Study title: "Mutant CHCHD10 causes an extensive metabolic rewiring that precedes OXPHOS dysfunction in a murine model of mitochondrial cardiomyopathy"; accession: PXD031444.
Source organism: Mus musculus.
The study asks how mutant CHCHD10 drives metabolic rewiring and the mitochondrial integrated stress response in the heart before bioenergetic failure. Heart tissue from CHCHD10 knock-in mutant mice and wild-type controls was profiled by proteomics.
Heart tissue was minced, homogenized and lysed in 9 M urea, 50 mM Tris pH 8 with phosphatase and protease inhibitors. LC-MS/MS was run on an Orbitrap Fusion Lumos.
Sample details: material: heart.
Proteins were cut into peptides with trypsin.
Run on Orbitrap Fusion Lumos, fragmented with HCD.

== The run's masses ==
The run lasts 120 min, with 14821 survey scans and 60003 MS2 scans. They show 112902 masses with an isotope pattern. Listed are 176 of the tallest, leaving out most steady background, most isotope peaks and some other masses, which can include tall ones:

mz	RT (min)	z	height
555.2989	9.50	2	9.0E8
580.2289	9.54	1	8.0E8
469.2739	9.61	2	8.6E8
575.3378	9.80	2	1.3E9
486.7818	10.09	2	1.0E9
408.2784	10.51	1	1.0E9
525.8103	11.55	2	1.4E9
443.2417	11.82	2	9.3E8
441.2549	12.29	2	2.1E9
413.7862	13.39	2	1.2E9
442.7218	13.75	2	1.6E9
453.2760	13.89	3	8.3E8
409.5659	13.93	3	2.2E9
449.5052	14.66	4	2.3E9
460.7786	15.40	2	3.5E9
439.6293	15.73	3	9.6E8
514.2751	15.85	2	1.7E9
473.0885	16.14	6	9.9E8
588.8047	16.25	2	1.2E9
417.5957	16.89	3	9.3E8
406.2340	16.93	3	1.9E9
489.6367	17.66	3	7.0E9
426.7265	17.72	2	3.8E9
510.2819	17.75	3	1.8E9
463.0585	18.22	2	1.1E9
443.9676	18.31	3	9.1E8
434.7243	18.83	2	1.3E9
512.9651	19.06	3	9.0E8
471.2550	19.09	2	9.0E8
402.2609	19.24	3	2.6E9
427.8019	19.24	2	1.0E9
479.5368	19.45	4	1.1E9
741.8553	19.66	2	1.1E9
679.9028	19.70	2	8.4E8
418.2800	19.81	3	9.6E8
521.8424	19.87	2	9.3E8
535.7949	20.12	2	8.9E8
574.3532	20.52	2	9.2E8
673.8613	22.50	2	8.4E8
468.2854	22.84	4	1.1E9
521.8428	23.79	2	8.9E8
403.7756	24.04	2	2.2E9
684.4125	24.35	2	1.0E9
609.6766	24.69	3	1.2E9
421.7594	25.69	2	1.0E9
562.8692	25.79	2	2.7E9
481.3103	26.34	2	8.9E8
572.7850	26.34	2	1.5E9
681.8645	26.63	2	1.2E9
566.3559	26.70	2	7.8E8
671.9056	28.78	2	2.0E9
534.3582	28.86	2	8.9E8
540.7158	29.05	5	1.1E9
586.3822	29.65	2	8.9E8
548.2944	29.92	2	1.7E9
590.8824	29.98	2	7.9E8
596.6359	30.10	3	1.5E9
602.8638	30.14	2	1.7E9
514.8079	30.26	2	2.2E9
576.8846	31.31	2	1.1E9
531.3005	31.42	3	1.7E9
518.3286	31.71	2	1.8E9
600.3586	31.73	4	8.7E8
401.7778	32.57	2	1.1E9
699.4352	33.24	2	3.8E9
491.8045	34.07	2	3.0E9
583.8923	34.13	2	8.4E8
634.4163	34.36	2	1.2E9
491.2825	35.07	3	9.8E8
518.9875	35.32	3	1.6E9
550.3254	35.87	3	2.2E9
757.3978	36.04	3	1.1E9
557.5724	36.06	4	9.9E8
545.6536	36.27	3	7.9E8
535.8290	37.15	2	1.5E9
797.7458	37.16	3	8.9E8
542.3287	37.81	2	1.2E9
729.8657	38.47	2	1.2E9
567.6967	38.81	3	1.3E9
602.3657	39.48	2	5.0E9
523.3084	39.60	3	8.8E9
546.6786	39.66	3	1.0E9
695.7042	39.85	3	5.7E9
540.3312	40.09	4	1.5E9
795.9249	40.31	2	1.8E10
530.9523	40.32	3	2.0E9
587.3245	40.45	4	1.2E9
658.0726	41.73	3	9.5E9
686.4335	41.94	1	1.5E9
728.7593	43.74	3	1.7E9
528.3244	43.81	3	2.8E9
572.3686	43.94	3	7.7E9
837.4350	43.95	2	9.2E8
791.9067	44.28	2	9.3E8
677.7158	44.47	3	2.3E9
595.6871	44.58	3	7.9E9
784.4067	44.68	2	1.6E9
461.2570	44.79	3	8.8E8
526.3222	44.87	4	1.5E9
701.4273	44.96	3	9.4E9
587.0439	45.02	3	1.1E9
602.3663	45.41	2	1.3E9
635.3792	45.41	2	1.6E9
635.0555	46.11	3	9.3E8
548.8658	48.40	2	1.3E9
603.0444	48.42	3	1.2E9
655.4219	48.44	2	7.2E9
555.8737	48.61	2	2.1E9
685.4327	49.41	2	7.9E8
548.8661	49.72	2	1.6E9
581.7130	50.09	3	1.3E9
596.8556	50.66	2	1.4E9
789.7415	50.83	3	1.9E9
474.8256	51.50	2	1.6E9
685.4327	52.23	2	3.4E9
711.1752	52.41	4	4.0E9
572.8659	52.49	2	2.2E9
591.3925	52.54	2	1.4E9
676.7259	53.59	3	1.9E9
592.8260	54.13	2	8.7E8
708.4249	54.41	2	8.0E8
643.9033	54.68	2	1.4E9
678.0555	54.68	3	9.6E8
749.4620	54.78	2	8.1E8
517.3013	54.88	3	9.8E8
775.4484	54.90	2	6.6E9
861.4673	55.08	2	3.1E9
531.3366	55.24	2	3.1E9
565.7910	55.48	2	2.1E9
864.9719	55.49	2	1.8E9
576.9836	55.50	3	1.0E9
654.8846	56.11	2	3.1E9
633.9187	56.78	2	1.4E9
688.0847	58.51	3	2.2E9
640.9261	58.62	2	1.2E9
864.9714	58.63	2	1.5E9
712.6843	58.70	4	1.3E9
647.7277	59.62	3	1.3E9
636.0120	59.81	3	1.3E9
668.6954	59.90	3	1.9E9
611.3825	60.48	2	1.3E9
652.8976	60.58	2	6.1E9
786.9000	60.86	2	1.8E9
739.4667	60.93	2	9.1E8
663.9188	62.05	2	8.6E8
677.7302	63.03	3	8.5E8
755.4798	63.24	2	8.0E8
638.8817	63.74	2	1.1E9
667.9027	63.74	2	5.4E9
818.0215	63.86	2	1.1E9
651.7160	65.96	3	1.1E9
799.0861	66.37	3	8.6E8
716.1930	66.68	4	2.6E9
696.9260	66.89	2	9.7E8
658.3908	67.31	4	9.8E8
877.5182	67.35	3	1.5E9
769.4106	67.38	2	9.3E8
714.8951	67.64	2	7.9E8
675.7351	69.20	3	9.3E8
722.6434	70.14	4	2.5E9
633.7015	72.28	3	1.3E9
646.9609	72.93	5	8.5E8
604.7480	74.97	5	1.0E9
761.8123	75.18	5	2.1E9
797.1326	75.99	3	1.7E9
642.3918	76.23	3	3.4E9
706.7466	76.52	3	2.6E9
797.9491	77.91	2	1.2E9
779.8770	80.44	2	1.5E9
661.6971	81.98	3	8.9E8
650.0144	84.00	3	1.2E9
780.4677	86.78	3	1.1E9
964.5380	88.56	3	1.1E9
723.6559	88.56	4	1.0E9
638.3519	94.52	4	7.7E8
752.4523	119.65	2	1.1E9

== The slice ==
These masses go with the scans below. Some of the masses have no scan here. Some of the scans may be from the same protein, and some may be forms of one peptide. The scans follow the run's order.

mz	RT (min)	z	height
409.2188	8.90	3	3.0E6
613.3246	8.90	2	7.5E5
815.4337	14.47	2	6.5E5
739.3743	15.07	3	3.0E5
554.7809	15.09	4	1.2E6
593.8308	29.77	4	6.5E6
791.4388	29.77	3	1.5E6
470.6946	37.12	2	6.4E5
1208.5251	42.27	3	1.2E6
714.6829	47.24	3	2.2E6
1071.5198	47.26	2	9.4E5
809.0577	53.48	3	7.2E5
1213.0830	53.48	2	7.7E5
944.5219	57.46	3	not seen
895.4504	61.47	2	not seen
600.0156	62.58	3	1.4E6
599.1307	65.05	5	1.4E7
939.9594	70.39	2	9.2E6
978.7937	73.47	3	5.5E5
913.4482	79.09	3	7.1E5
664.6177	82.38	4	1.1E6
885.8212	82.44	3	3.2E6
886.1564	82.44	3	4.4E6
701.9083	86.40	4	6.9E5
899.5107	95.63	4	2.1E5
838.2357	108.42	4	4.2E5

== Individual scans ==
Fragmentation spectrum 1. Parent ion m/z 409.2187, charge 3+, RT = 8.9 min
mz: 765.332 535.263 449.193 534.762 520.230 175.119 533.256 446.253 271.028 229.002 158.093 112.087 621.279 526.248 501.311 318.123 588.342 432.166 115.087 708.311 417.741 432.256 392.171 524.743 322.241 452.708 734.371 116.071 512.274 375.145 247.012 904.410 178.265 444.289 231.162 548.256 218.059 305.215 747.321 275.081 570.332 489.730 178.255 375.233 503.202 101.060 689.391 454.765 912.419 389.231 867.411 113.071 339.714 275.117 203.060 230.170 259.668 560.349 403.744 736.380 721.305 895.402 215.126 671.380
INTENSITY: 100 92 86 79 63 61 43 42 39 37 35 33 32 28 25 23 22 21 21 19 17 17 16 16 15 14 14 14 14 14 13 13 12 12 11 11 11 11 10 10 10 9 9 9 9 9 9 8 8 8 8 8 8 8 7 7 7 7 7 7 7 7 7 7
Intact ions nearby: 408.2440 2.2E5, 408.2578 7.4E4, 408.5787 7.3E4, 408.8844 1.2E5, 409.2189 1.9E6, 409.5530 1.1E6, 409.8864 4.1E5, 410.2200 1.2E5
Best match: [TMTpro]-RGSTAGGC[Carbamidomethyl]R - 99%
Protein: Calpain-1 catalytic subunit (Capn1, O35350) (or a close relative)
Matched peaks: 765.332 y8, 449.193 y4, 520.230 y5, 175.119 y1, 446.253 b7^2, 158.093 y1-NH3, 112.087 immonium R-NH3, 621.279 y6, 501.311 b2-NH3, 318.123 y2-NH3, 588.342 b3-NH3, 432.166 y4-NH3, 708.311 y7, 417.741 b6^2, 392.171 y3, 375.145 y3-NH3, 231.162 b1^2, 218.059 internal GC[Carbamidomethyl], 305.215 intact tag, 747.321 y8-H2O, 275.081 internal GGC[Carbamidomethyl], 503.202 y5-NH3, 689.391 b4-NH3, 389.231 b5^2

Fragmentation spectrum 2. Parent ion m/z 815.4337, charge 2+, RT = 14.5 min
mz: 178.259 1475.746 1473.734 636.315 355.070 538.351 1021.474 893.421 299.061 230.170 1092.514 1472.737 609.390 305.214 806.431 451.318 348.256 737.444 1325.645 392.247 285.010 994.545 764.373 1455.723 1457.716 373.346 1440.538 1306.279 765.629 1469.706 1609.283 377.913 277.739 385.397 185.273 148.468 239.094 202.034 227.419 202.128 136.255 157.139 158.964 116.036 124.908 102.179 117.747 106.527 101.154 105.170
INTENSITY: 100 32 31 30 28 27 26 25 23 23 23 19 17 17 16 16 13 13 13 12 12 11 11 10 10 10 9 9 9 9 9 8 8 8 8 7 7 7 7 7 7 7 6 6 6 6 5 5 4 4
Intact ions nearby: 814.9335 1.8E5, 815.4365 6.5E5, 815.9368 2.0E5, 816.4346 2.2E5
Best match: [TMTpro]-SEDQEQASK[TMTpro] - 99%
Protein: Ankyrin-1 (Ank1, Q02357)
Matched peaks: 636.315 b3, 538.351 y2, 1021.474 b6, 893.421 b5, 1092.514 b7, 609.390 y3, 305.214 intact tag, 806.431 precursor-H2O^2, 451.318 y1, 737.444 y4, 392.247 b1, 994.545 y6, 764.373 b4

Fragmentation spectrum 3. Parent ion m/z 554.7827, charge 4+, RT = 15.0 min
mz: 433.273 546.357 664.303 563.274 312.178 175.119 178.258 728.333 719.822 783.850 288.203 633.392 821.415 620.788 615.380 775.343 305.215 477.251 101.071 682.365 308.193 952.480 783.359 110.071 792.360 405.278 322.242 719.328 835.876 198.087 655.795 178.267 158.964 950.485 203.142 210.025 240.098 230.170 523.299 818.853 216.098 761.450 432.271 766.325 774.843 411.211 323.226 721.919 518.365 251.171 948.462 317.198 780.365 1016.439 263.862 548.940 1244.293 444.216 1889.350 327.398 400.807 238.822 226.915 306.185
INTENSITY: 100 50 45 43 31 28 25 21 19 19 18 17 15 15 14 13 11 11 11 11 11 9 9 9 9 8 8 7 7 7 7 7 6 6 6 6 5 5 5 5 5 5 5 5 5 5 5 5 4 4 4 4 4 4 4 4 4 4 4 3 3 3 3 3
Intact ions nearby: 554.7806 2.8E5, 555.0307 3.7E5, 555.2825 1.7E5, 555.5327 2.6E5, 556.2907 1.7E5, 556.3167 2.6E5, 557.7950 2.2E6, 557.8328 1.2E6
Best match: [TMTpro]-QLSQQSDGDRDLQEHR - 99%
Protein: Exocyst complex component 8 (Exoc8, Q6PGF7)
Matched peaks: 433.273 b1, 546.357 b2, 664.303 y11^2, 563.274 y9^2, 312.178 y2, 175.119 y1, 728.333 y12^2, 719.822 y12-NH3^2, 783.850 y13-NH3^2, 633.392 b3, 620.788 y10^2, 615.380 b3-H2O, 305.215 intact tag, 477.251 y7^2, 101.071 immonium Q, 682.365 y5, 783.359 y13-H2O^2, 110.071 immonium H, 792.360 y13^2, 405.278 a1, 719.328 y12-H2O^2, 835.876 y14^2, 198.087 internal SQ-H2O, 655.795 y11-NH3^2, 216.098 internal SQ, 761.450 b4, 518.365 a2, 780.365 y6-NH3

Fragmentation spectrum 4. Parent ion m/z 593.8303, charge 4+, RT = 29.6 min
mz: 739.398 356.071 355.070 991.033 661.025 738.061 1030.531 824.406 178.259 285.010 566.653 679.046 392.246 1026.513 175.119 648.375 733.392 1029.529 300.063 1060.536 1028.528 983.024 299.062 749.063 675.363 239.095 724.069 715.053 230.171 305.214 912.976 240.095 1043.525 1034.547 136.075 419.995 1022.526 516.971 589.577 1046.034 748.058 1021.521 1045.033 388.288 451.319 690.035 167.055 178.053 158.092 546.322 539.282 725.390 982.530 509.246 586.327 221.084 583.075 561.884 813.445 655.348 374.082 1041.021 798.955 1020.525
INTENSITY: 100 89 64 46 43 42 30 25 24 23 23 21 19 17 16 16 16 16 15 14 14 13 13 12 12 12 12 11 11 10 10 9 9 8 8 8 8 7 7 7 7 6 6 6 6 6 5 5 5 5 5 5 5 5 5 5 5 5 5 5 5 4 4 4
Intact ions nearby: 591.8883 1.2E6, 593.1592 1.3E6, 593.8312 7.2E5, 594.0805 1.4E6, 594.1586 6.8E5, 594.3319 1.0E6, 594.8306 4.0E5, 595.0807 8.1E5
Best match: [TMTpro]-SPGETSK[TMTpro]PRPFAGGGYR - 99%
Protein: NSFL1 cofactor p47 (Nsfl1c, Q9CZ44)
Matched peaks: 991.033 y16^2, 661.025 y16^3, 824.406 y8, 566.653 y13^3, 679.046 b15^3, 392.246 b1, 175.119 y1, 648.375 b7^2, 1060.536 y10-NH3, 675.363 b4, 305.214 intact tag, 136.075 immonium Y, 516.971 b9^3, 589.577 precursor-NH3^4, 158.092 y1-NH3, 546.322 b3, 539.282 y10^2, 509.246 y5, 798.955 y12^2

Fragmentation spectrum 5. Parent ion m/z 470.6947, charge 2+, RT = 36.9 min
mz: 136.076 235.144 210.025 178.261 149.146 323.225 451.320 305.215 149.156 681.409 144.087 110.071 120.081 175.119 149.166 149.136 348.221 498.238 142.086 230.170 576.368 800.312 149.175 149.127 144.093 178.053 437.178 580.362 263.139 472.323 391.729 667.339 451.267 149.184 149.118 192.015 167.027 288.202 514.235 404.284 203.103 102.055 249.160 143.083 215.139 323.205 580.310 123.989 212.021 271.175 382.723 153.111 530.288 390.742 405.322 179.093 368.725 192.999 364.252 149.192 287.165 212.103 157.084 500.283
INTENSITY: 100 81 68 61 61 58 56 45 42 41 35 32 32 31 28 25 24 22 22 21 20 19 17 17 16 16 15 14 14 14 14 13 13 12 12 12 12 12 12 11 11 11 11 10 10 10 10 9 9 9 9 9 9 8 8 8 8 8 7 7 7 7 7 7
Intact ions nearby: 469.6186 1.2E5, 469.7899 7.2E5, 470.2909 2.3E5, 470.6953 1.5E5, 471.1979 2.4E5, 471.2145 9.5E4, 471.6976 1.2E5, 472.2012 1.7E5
Best match: not identified

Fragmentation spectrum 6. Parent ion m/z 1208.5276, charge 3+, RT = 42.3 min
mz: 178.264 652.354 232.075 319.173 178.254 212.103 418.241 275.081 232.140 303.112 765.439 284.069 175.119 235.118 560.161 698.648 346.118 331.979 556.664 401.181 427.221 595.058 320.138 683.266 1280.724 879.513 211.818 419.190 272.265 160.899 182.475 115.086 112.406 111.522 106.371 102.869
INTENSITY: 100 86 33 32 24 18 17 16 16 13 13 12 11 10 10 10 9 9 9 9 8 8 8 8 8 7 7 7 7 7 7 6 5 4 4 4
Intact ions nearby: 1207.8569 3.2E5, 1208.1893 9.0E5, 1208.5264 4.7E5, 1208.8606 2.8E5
Best match: unidentified

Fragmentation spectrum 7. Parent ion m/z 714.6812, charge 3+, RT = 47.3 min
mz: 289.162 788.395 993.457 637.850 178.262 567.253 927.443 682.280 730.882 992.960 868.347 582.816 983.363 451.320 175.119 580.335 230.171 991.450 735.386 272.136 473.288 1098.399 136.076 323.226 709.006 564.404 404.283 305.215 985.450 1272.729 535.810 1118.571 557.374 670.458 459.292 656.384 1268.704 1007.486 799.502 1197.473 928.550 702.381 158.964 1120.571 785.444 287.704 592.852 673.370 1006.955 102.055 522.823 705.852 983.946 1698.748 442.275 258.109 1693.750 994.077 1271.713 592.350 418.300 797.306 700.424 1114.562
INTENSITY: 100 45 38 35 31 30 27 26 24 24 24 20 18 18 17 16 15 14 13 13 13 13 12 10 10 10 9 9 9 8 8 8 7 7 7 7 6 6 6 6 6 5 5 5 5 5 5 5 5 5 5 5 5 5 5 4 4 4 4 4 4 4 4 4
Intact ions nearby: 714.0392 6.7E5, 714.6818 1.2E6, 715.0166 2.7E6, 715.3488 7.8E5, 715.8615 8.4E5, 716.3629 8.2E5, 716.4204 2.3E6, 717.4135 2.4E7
Best match: [TMTpro]-IRLEEVDDADDYDNR - 99%
Protein: Calpain-1 catalytic subunit (Capn1, O35350)
Matched peaks: 289.162 y2, 788.395 b11^2, 637.850 b8^2, 567.253 y4, 927.443 b13^2, 682.280 y5, 730.882 b10^2, 868.347 y7, 983.363 y8, 175.119 y1, 580.335 b7^2, 272.136 y2-NH3, 473.288 b5^2, 1098.399 y9, 136.076 immonium Y, 709.006 precursor-NH3^3, 305.215 intact tag, 557.374 b2-NH3, 670.458 b3-NH3, 799.502 b4-NH3, 1197.473 y10, 928.550 b5-NH3, 287.704 b2^2, 673.370 b9^2, 102.055 immonium E, 522.823 b6^2, 418.300 b1, 797.306 y6

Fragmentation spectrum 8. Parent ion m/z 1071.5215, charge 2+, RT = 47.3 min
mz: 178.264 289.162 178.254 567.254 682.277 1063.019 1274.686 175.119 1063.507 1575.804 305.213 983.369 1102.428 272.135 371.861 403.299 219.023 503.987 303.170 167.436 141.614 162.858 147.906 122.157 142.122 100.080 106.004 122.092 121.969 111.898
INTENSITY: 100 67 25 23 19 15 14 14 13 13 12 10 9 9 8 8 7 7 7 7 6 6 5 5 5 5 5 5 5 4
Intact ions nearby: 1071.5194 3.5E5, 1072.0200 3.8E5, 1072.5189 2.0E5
The same neutral mass as scan 7, at another charge and at about the same time. The peaks in common include scan 7's y1, y2, y4, y5 and y8.
Best match: [TMTpro]-IRLEEVDDADDYDNR - 90%
Protein: Calpain-1 catalytic subunit (Capn1, O35350)
Matched peaks: 289.162 y2, 567.254 y4, 682.277 y5, 1063.019 precursor-NH3^2, 1274.686 b8, 175.119 y1, 1575.804 b11, 305.213 intact tag, 983.369 y8, 272.135 y2-NH3

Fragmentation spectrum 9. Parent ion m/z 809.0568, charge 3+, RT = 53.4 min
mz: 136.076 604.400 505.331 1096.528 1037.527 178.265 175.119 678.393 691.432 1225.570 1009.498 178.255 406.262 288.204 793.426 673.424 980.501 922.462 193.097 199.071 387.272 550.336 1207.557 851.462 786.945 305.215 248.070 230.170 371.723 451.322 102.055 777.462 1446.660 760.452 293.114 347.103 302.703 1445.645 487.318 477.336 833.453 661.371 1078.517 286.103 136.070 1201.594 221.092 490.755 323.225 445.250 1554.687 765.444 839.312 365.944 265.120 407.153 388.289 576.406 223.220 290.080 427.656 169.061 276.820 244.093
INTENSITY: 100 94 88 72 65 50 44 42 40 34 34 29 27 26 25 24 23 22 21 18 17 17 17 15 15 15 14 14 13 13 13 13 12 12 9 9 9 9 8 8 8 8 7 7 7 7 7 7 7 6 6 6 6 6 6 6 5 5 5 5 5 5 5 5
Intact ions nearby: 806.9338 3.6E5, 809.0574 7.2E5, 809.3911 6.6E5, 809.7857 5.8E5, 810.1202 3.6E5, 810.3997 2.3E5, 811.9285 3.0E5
Best match: [TMTpro]-TVVSC[Carbamidomethyl]EGYESSEDQYVLR - 99%
Protein: Store-operated calcium entry-associated regulatory factor (Saraf, Q8R3Q0)
Matched peaks: 136.076 immonium Y, 604.400 b3, 505.331 b2, 1096.528 y9, 1037.527 b7, 175.119 y1, 678.393 y5, 691.432 b4, 1225.570 y10, 1009.498 y8, 406.262 b1, 288.204 y2, 793.426 y6, 673.424 b4-H2O, 980.501 b6, 922.462 y7, 193.097 internal GY-CO, 387.272 y3, 550.336 y4, 1207.557 y10-H2O, 851.462 b5, 305.215 intact tag, 248.070 internal SC[Carbamidomethyl], 102.055 immonium E, 1446.660 y12 13C, 293.114 internal YE, 347.103 internal C[Carbamidomethyl]EG, 1445.645 y12, 487.318 b2-H2O, 477.336 a2, 833.453 b5-H2O, 661.371 y5-NH3, 1078.517 y9-H2O, 221.092 internal GY, 265.120 internal YE-CO, 407.153 internal DQY, 576.406 a3, 290.080 internal C[Carbamidomethyl]E, 244.093 internal DQ

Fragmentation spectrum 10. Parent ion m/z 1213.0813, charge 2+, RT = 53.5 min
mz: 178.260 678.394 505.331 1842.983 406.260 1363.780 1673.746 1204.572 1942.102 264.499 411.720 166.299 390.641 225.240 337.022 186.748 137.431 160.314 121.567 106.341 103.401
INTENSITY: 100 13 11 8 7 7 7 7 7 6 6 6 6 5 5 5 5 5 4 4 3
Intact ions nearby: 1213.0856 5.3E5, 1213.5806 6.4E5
The same neutral mass as scan 9, in a different charge state and at about the same time. The peaks in common include scan 9's b1, b2 and y5.
Best match: [TMTpro]-TVVSC[Carbamidomethyl]EGYESSEDQYVLR - 60%
Protein: Store-operated calcium entry-associated regulatory factor (Saraf, Q8R3Q0), if the peptide is right
Matched peaks: 678.394 y5, 505.331 b2, 406.260 b1, 1204.572 precursor-NH3^2

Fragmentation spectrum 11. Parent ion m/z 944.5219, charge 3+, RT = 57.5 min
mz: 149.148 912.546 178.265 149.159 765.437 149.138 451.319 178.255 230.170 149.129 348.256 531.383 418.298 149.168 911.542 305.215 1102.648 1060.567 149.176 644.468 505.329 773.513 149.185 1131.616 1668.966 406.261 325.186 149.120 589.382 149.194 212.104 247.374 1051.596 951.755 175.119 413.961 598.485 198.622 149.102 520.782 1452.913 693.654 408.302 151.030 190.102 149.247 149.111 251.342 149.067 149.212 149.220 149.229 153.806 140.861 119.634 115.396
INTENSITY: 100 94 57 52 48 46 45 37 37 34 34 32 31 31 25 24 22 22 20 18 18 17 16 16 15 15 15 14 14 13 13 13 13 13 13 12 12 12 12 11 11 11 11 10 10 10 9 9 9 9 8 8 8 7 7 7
Best match: [TMTpro]-LLLENGASPNLATTAGHTPLHTAAR as its M+1 isotope - 85%
Protein: Ankyrin-1 (Ank1, Q02357)
Matched peaks: 765.437 y7, 531.383 b2, 418.298 b1, 305.215 intact tag, 1102.648 b8, 1060.567 y10, 644.468 b3, 773.513 b4, 1131.616 y11, 175.119 y1

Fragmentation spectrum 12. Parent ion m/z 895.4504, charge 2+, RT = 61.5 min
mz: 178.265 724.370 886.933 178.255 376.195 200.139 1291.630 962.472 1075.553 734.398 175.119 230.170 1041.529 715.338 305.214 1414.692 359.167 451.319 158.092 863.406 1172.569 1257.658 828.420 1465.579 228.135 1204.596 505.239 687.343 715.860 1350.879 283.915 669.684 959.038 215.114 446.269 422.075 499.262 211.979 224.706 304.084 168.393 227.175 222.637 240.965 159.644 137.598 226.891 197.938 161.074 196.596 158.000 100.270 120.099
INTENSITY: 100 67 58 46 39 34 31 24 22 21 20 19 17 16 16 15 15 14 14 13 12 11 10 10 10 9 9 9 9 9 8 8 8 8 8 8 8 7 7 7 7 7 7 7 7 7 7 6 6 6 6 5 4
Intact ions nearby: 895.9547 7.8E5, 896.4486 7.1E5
Best match: NIDRSEIVNMLEGSGR - 99%
Protein: Ankyrin-1 (Ank1, Q02357)
Matched peaks: 724.370 y13^2, 886.933 precursor-NH3^2, 376.195 y4, 200.139 a2, 1291.630 y12, 962.472 y9, 1075.553 y10, 175.119 y1, 1041.529 b9, 715.338 b6, 1414.692 b12, 359.167 y4-NH3, 158.092 y1-NH3, 863.406 y8, 1172.569 b10, 828.420 b7, 228.135 b2, 1204.596 y11, 505.239 y5, 687.343 a6, 715.860 y13-NH3^2, 215.114 y2-NH3, 499.262 b4

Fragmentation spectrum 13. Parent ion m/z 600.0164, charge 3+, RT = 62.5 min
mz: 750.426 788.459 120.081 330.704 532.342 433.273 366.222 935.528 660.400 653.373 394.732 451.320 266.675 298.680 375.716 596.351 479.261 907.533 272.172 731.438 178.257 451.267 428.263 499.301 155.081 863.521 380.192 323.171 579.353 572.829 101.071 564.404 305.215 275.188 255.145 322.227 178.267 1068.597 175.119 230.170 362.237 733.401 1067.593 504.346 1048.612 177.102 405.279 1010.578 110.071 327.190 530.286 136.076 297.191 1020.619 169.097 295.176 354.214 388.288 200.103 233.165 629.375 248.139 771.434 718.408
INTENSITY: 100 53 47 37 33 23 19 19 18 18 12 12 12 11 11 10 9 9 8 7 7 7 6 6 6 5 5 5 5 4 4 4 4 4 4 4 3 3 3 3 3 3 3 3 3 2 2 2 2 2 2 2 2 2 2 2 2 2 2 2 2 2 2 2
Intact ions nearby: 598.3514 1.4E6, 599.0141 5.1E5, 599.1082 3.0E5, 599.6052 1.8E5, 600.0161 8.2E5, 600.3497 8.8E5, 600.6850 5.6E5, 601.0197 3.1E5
Best match: [TMTpro]-GAVQAGFLPGPAGVPR - 99%
Protein: Exocyst complex component 8 (Exoc8, Q6PGF7)
Matched peaks: 750.426 y8, 788.459 b6, 120.081 immonium F, 532.342 b3, 433.273 b2, 935.528 b7, 660.400 b4, 653.373 y7, 298.680 y6^2, 375.716 y8^2, 596.351 y6, 479.261 internal PGPAGV, 907.533 a7, 272.172 y2, 731.438 b5, 428.263 y4, 499.301 y5, 155.081 internal PG, 380.192 internal PGPAG, 323.171 internal PGPA, 101.071 immonium Q, 305.215 intact tag, 255.145 y2-NH3, 1068.597 y11 13C, 175.119 y1, 362.237 b1, 733.401 y8-NH3, 1067.593 y11, 504.346 a3, 1048.612 b8, 405.279 a2, 1010.578 y10, 327.190 y7^2, 1020.619 a8, 169.097 internal PA, 354.214 y3-NH3, 200.103 internal QA, 771.434 b6-NH3

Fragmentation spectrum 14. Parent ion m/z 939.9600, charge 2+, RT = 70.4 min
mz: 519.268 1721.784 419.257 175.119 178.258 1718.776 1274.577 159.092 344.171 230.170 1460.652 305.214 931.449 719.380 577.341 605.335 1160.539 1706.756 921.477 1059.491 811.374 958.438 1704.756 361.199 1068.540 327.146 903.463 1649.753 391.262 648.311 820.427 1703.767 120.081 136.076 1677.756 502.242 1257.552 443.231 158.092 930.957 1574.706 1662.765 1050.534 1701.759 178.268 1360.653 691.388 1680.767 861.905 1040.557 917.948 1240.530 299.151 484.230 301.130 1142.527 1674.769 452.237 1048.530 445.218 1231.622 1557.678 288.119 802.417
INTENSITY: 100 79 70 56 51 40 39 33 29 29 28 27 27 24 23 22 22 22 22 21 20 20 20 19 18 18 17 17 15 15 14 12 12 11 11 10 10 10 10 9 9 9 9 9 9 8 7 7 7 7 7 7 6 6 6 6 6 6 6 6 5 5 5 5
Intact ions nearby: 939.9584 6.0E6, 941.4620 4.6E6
Best match: [TMTpro]-NWNTTFYEGTWR - 99%
Protein: Calpain-1 catalytic subunit (Capn1, O35350)
Matched peaks: 519.268 y4, 419.257 b1, 175.119 y1, 1274.577 y10, 159.092 immonium W, 344.171 y2-NH3, 1460.652 y11, 305.214 intact tag, 931.449 precursor-NH3^2, 719.380 b3, 577.341 a2, 605.335 b2, 1160.539 y9, 921.477 b5, 1059.491 y8, 811.374 y6, 958.438 y7, 361.199 y2, 1068.540 b6, 903.463 b5-H2O, 391.262 a1, 648.311 y5, 820.427 b4, 120.081 immonium F, 136.076 immonium Y, 502.242 y4-NH3, 1257.552 y10-NH3, 158.092 y1-NH3, 930.957 precursor-H2O^2, 1050.534 b6-H2O, 1360.653 b8, 691.388 a3, 301.130 internal WN, 1142.527 y9-H2O, 445.218 y3-NH3, 288.119 internal EGT, 802.417 b4-H2O

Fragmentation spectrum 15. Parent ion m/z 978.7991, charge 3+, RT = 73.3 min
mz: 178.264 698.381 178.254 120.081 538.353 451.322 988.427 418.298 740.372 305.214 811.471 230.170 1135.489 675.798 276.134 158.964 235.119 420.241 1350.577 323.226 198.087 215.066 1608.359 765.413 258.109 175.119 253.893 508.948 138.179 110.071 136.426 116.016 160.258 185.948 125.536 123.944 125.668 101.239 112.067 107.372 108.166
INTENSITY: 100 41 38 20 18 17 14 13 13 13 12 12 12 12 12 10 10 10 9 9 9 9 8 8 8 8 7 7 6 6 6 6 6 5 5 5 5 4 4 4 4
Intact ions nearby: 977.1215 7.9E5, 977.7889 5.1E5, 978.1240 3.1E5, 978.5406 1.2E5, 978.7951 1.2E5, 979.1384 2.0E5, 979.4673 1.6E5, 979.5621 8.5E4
Best match: no confident match

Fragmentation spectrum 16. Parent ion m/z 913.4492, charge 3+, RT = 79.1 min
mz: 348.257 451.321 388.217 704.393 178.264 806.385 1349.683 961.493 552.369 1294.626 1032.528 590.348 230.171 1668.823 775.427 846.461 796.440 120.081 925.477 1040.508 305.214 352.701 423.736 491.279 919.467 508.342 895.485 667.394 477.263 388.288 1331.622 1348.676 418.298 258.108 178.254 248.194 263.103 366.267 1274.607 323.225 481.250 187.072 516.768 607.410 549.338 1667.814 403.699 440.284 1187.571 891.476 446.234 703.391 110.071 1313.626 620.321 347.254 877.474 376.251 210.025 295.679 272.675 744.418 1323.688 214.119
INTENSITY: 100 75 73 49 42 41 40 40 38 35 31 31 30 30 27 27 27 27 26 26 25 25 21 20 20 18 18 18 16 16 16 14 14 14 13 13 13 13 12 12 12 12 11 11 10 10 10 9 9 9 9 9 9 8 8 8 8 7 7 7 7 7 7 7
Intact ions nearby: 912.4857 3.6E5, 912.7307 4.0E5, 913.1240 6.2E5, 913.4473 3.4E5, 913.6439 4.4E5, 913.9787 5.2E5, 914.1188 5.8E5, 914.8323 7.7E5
Best match: [TMTpro]-GEVNAADAFDIGSFDEEDTK[TMTpro] - 99%
Protein: Beta-adrenergic receptor kinase 1 (Grk2, Q99MK8) (or a close relative)
Matched peaks: 451.321 y1, 704.393 b4, 961.493 b7, 552.369 y2, 1294.626 b10, 1032.528 b8, 590.348 b3, 775.427 b5, 846.461 b6, 796.440 y4, 120.081 immonium F, 925.477 y5, 1040.508 y6, 305.214 intact tag, 491.279 b2, 667.394 y3, 1331.622 y9, 258.108 internal AAD, 263.103 internal FD, 1274.607 y8, 187.072 internal AD, 1187.571 y7, 1313.626 y9-H2O, 214.119 internal VN

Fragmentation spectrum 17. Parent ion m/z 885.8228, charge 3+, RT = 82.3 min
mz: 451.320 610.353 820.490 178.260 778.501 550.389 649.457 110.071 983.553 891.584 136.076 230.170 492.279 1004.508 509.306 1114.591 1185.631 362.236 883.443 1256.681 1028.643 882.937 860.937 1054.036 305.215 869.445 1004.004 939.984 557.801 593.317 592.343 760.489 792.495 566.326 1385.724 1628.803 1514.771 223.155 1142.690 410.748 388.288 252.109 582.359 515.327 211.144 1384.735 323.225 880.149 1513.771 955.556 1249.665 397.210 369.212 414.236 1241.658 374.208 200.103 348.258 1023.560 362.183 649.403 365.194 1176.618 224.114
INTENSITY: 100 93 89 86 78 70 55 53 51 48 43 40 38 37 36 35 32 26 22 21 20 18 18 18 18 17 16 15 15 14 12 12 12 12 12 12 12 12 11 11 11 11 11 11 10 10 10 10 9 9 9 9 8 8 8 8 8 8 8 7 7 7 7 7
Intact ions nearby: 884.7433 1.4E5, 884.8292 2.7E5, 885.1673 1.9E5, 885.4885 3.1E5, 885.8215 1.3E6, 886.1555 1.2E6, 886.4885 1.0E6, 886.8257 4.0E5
Best match: [TMTpro]-GFTPLYMAAQENHLEVVK[TMTpro] - 99%
Protein: Ankyrin-1 (Ank1, Q02357)
Matched peaks: 451.320 y1, 610.353 b3, 820.490 b5, 778.501 y4, 550.389 y2, 649.457 y3, 110.071 immonium H, 983.553 b6, 891.584 y5, 136.076 immonium Y, 1004.508 b15^2 13C, 509.306 b2, 1114.591 b7, 1185.631 b8, 362.236 b1, 883.443 b13^2 13C, 1028.643 y6, 882.937 b13^2, 305.215 intact tag, 1004.004 b15^2, 592.343 b3-H2O, 760.489 y4-H2O, 792.495 a5, 1514.771 b11 13C, 1142.690 y7, 252.109 internal NH, 582.359 a3, 211.144 internal PL, 1384.735 b10, 880.149 precursor-NH3^3, 1513.771 b11, 955.556 a6, 374.208 internal PLY, 200.103 internal AQ, 1023.560 y15^2, 365.194 internal NHL, 224.114 internal NH-CO

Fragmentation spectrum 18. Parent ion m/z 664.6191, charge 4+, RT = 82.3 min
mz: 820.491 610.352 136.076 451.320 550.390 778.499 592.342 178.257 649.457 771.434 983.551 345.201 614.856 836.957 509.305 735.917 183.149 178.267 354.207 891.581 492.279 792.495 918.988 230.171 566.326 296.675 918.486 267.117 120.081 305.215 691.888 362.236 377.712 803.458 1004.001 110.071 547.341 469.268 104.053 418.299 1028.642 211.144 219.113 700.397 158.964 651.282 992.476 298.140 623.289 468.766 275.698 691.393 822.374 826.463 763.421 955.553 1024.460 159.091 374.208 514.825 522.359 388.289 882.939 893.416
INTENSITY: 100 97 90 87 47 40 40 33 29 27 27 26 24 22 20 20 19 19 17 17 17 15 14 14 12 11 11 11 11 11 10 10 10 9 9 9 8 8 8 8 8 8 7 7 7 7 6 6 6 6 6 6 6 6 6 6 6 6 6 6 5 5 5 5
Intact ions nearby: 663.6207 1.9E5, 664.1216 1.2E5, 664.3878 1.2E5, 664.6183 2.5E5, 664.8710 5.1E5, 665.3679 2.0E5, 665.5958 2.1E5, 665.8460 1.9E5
Same neutral mass as scan 17, in a different charge state and at about the same time. The peaks in common include scan 17's b13^2, b15^2, y1, y2, y3, y4, y5 and y6.
Best match: [TMTpro]-GFTPLYMAAQENHLEVVK[TMTpro] - 99%
Protein: Ankyrin-1 (Ank1, Q02357)
Matched peaks: 820.491 b5, 610.352 b3, 136.076 immonium Y, 451.320 y1, 550.390 y2, 778.499 y4, 592.342 b3-H2O, 649.457 y3, 771.434 y11^2, 983.551 b6, 836.957 y12^2, 509.305 b2, 735.917 y10^2, 183.149 internal PL-CO, 891.581 y5, 792.495 a5, 918.988 y13^2 13C, 918.486 y13^2, 120.081 immonium F, 305.215 intact tag, 691.888 y9-NH3^2, 362.236 b1, 1004.001 b15^2, 110.071 immonium H, 104.053 immonium M, 1028.642 y6, 211.144 internal PL, 700.397 y9^2, 275.698 y2^2, 691.393 y9-H2O^2, 955.553 a6, 374.208 internal PLY, 514.825 y6^2, 882.939 b13^2

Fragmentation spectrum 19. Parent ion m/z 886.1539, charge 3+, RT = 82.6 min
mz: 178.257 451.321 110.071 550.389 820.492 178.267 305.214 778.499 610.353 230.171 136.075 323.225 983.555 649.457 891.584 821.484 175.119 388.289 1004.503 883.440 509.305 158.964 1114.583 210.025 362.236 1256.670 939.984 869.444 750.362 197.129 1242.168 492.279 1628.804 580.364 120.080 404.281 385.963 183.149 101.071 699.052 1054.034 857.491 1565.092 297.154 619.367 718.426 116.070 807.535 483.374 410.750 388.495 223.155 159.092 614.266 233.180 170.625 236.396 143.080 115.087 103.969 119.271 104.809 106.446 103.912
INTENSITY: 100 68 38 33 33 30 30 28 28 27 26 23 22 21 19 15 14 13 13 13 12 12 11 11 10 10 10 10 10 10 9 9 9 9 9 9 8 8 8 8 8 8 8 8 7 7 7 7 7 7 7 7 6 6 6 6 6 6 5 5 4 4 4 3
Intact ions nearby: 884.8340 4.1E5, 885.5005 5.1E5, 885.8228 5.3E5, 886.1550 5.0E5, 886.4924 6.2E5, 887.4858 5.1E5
Relative to scan 18, the neutral mass is about 0.99 Da heavier. The peaks in common include scan 18's b3, b5, b6, y1, y2, y3, y4 and y5. Shifted by that mass, divided by the ion's charge: scan 18's b13^2 to 883.440, b15^2 to 1004.503.
Best match: [TMTpro]-GFTPLYMAAQEN[Deamidated]HLEVVK[TMTpro] - 60%; [TMTpro]-GFTPLYMAAQ[Deamidated]ENHLEVVK[TMTpro] - 35%
Protein: Ankyrin-1 (Ank1, Q02357)
Matched peaks for the first candidate: 451.321 y1, 110.071 immonium H, 550.389 y2, 820.492 b5, 305.214 intact tag, 778.499 y4, 610.353 b3, 136.075 immonium Y, 983.555 b6, 649.457 y3, 891.584 y5, 1004.503 b15^2, 883.440 b13^2, 509.305 b2, 362.236 b1, 1256.670 b9, 939.984 b14^2, 1628.804 b12, 120.080 immonium F, 101.071 immonium Q, 1054.034 b16^2, 143.080 internal AA, 115.087 internal AA-CO

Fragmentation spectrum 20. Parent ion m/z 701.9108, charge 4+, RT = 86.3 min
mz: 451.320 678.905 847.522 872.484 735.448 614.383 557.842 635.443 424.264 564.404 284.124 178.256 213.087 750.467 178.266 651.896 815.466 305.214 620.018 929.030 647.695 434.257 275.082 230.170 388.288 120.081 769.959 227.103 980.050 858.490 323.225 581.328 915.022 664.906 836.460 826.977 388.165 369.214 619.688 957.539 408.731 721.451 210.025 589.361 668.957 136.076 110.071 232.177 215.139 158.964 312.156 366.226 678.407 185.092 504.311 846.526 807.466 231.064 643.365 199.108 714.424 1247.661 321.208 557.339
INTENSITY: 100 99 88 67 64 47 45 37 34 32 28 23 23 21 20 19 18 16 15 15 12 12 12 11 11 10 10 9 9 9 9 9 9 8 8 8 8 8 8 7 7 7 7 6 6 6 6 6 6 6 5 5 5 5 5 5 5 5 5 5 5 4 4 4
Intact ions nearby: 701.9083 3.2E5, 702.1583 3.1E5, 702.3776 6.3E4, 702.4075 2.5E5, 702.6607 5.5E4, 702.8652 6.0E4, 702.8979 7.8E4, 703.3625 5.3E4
Best match: [TMTpro]-EFTK[TMTpro]LEIC[Carbamidomethyl]NLTPDALK[TMTpro] - 99%
Protein: Calpain-1 catalytic subunit (Capn1, O35350)
Matched peaks: 451.320 y1, 678.905 b6^2, 847.522 y5, 872.484 b9^2, 735.448 b7^2, 614.383 b5^2, 557.842 b4^2, 635.443 y3, 424.264 y5^2, 564.404 y2, 284.124 internal PDA, 213.087 internal PD, 750.467 y4, 815.466 b8^2, 305.214 intact tag, 929.030 b10^2, 434.257 b1, 275.082 internal C[Carbamidomethyl]N, 120.081 immonium F, 581.328 b2, 388.165 internal IC[Carbamidomethyl]N, 215.139 internal LT, 185.092 internal PD-CO, 199.108 internal TP

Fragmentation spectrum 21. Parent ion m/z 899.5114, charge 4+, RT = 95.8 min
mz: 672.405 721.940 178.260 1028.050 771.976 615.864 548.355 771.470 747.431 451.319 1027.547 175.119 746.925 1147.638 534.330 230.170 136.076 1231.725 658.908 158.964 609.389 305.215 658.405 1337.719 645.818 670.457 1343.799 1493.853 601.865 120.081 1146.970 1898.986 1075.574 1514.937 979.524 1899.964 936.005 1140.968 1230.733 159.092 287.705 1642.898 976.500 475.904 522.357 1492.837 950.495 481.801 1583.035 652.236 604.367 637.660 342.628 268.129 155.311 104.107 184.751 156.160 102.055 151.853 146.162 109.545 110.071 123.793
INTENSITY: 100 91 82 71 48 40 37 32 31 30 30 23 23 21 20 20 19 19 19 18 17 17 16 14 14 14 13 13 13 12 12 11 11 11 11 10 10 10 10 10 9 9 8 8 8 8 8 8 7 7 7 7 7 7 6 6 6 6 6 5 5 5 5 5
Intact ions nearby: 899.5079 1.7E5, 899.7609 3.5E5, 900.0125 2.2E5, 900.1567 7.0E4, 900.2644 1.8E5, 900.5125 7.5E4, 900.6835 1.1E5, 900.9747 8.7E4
Best match: [TMTpro]-IRLPPGEYIVVPSTFEPNK[TMTpro]EGDFLLR - 90%
Protein: Calpain-1 catalytic subunit (Capn1, O35350)
Matched peaks: 672.405 b9^2, 721.940 b10^2, 1028.050 y15^2 13C, 771.976 b11^2 13C, 615.864 b8^2, 548.355 y4, 771.470 b11^2, 747.431 y10^2 13C, 1027.547 y15^2, 175.119 y1, 746.925 y10^2, 534.330 b7^2, 136.076 immonium Y, 305.215 intact tag, 670.457 b3-NH3, 1343.799 b9, 1493.853 y10 13C, 120.081 immonium F, 1140.968 b25^3, 1230.733 b8, 287.705 b2^2, 1492.837 y10, 102.055 immonium E

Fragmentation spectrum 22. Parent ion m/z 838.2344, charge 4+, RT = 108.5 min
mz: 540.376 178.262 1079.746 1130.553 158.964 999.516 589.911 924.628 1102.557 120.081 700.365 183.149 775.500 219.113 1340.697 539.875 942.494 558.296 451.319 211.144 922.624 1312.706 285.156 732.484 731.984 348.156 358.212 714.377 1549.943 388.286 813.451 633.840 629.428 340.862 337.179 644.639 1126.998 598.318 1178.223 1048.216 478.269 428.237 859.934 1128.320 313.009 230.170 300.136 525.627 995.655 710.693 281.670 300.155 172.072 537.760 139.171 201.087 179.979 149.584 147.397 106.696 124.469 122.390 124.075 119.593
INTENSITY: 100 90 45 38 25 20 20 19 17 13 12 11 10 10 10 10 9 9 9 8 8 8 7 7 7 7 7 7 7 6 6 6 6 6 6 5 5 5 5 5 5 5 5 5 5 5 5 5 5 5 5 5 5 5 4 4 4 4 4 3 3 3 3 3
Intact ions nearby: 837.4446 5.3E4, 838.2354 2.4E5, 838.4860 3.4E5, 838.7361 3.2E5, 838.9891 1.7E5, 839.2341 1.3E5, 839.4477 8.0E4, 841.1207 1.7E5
Best match: SRDIEVLEGMPLFAELSGNLVPVK[TMTpro]K[TMTpro] - 90%
Protein: Ankyrin-1 (Ank1, Q02357)
Matched peaks: 540.376 y4^2, 1079.746 y4, 1130.553 b10, 999.516 b9, 589.911 y5^2, 1102.557 a10, 120.081 immonium F, 700.365 b6, 183.149 internal PL-CO, 775.500 y9^2, 219.113 internal FA, 1340.697 b12, 942.494 b8, 558.296 internal PLFAE, 451.319 y1, 211.144 internal PL, 285.156 internal GNL, 732.484 y8^2 13C, 731.984 y8^2, 348.156 internal FAE, 358.212 internal PLF, 813.451 b7, 629.428 internal PVK[TMTpro], 300.155 internal LEG, 172.072 internal GN, 201.087 internal AE

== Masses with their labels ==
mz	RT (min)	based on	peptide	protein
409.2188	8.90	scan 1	[TMTpro]-RGSTAGGC[Carbamidomethyl]R	Capn1 (or a close relative)
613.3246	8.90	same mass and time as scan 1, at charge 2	[TMTpro]-RGSTAGGC[Carbamidomethyl]R	Capn1 (or a close relative)
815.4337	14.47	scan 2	[TMTpro]-SEDQEQASK[TMTpro]	Ank1
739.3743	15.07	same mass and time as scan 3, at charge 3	[TMTpro]-QLSQQSDGDRDLQEHR	Exoc8
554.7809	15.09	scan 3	[TMTpro]-QLSQQSDGDRDLQEHR	Exoc8
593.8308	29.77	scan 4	[TMTpro]-SPGETSK[TMTpro]PRPFAGGGYR	Nsfl1c
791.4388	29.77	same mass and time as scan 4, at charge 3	[TMTpro]-SPGETSK[TMTpro]PRPFAGGGYR	Nsfl1c
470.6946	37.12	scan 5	unassigned	-
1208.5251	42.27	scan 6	unassigned	-
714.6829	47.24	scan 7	[TMTpro]-IRLEEVDDADDYDNR	Capn1
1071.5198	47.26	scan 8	[TMTpro]-IRLEEVDDADDYDNR	Capn1
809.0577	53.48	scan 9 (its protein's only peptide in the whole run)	[TMTpro]-TVVSC[Carbamidomethyl]EGYESSEDQYVLR	Saraf (rests on one peptide)
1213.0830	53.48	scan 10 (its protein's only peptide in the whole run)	[TMTpro]-TVVSC[Carbamidomethyl]EGYESSEDQYVLR (uncertain)	Saraf, if the peptide is right (rests on one peptide)
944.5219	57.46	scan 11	[TMTpro]-LLLENGASPNLATTAGHTPLHTAAR as its M+1 isotope	Ank1
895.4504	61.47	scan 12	NIDRSEIVNMLEGSGR	Ank1
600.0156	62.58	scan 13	[TMTpro]-GAVQAGFLPGPAGVPR	Exoc8
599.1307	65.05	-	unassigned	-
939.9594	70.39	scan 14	[TMTpro]-NWNTTFYEGTWR	Capn1
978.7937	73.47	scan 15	unassigned	-
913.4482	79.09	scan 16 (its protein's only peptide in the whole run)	[TMTpro]-GEVNAADAFDIGSFDEEDTK[TMTpro]	Grk2 (or a close relative) (rests on one peptide)
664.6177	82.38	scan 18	[TMTpro]-GFTPLYMAAQENHLEVVK[TMTpro]	Ank1
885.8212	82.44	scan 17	[TMTpro]-GFTPLYMAAQENHLEVVK[TMTpro]	Ank1
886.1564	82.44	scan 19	[TMTpro]-GFTPLYMAAQEN[Deamidated]HLEVVK[TMTpro] (site uncertain)	Ank1
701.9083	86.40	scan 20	[TMTpro]-EFTK[TMTpro]LEIC[Carbamidomethyl]NLTPDALK[TMTpro]	Capn1
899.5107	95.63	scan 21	[TMTpro]-IRLPPGEYIVVPSTFEPNK[TMTpro]EGDFLLR	Capn1
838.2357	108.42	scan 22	SRDIEVLEGMPLFAELSGNLVPVK[TMTpro]K[TMTpro]	Ank1

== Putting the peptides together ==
- Scans 1, 7, 8, 14, 20 and 21: 5 peptides of Calpain-1 catalytic subunit (Capn1, O35350). These scans cover residues 344-359, 365-385, 399-413 and 486-511 of its 713 residues. 1 of the peptides could also come from a close relative.
- Scans 2, 11, 12, 17, 18, 19 and 22: 5 peptides of Ankyrin-1 (Ank1, Q02357). These scans cover residues 107-124, 484-508, 870-878, 1278-1302 and 1469-1484 of its 1862 residues.
- Scans 3 and 13: 2 peptides of Exocyst complex component 8 (Exoc8, Q6PGF7). These scans cover residues 26-41 and 124-139 of its 716 residues.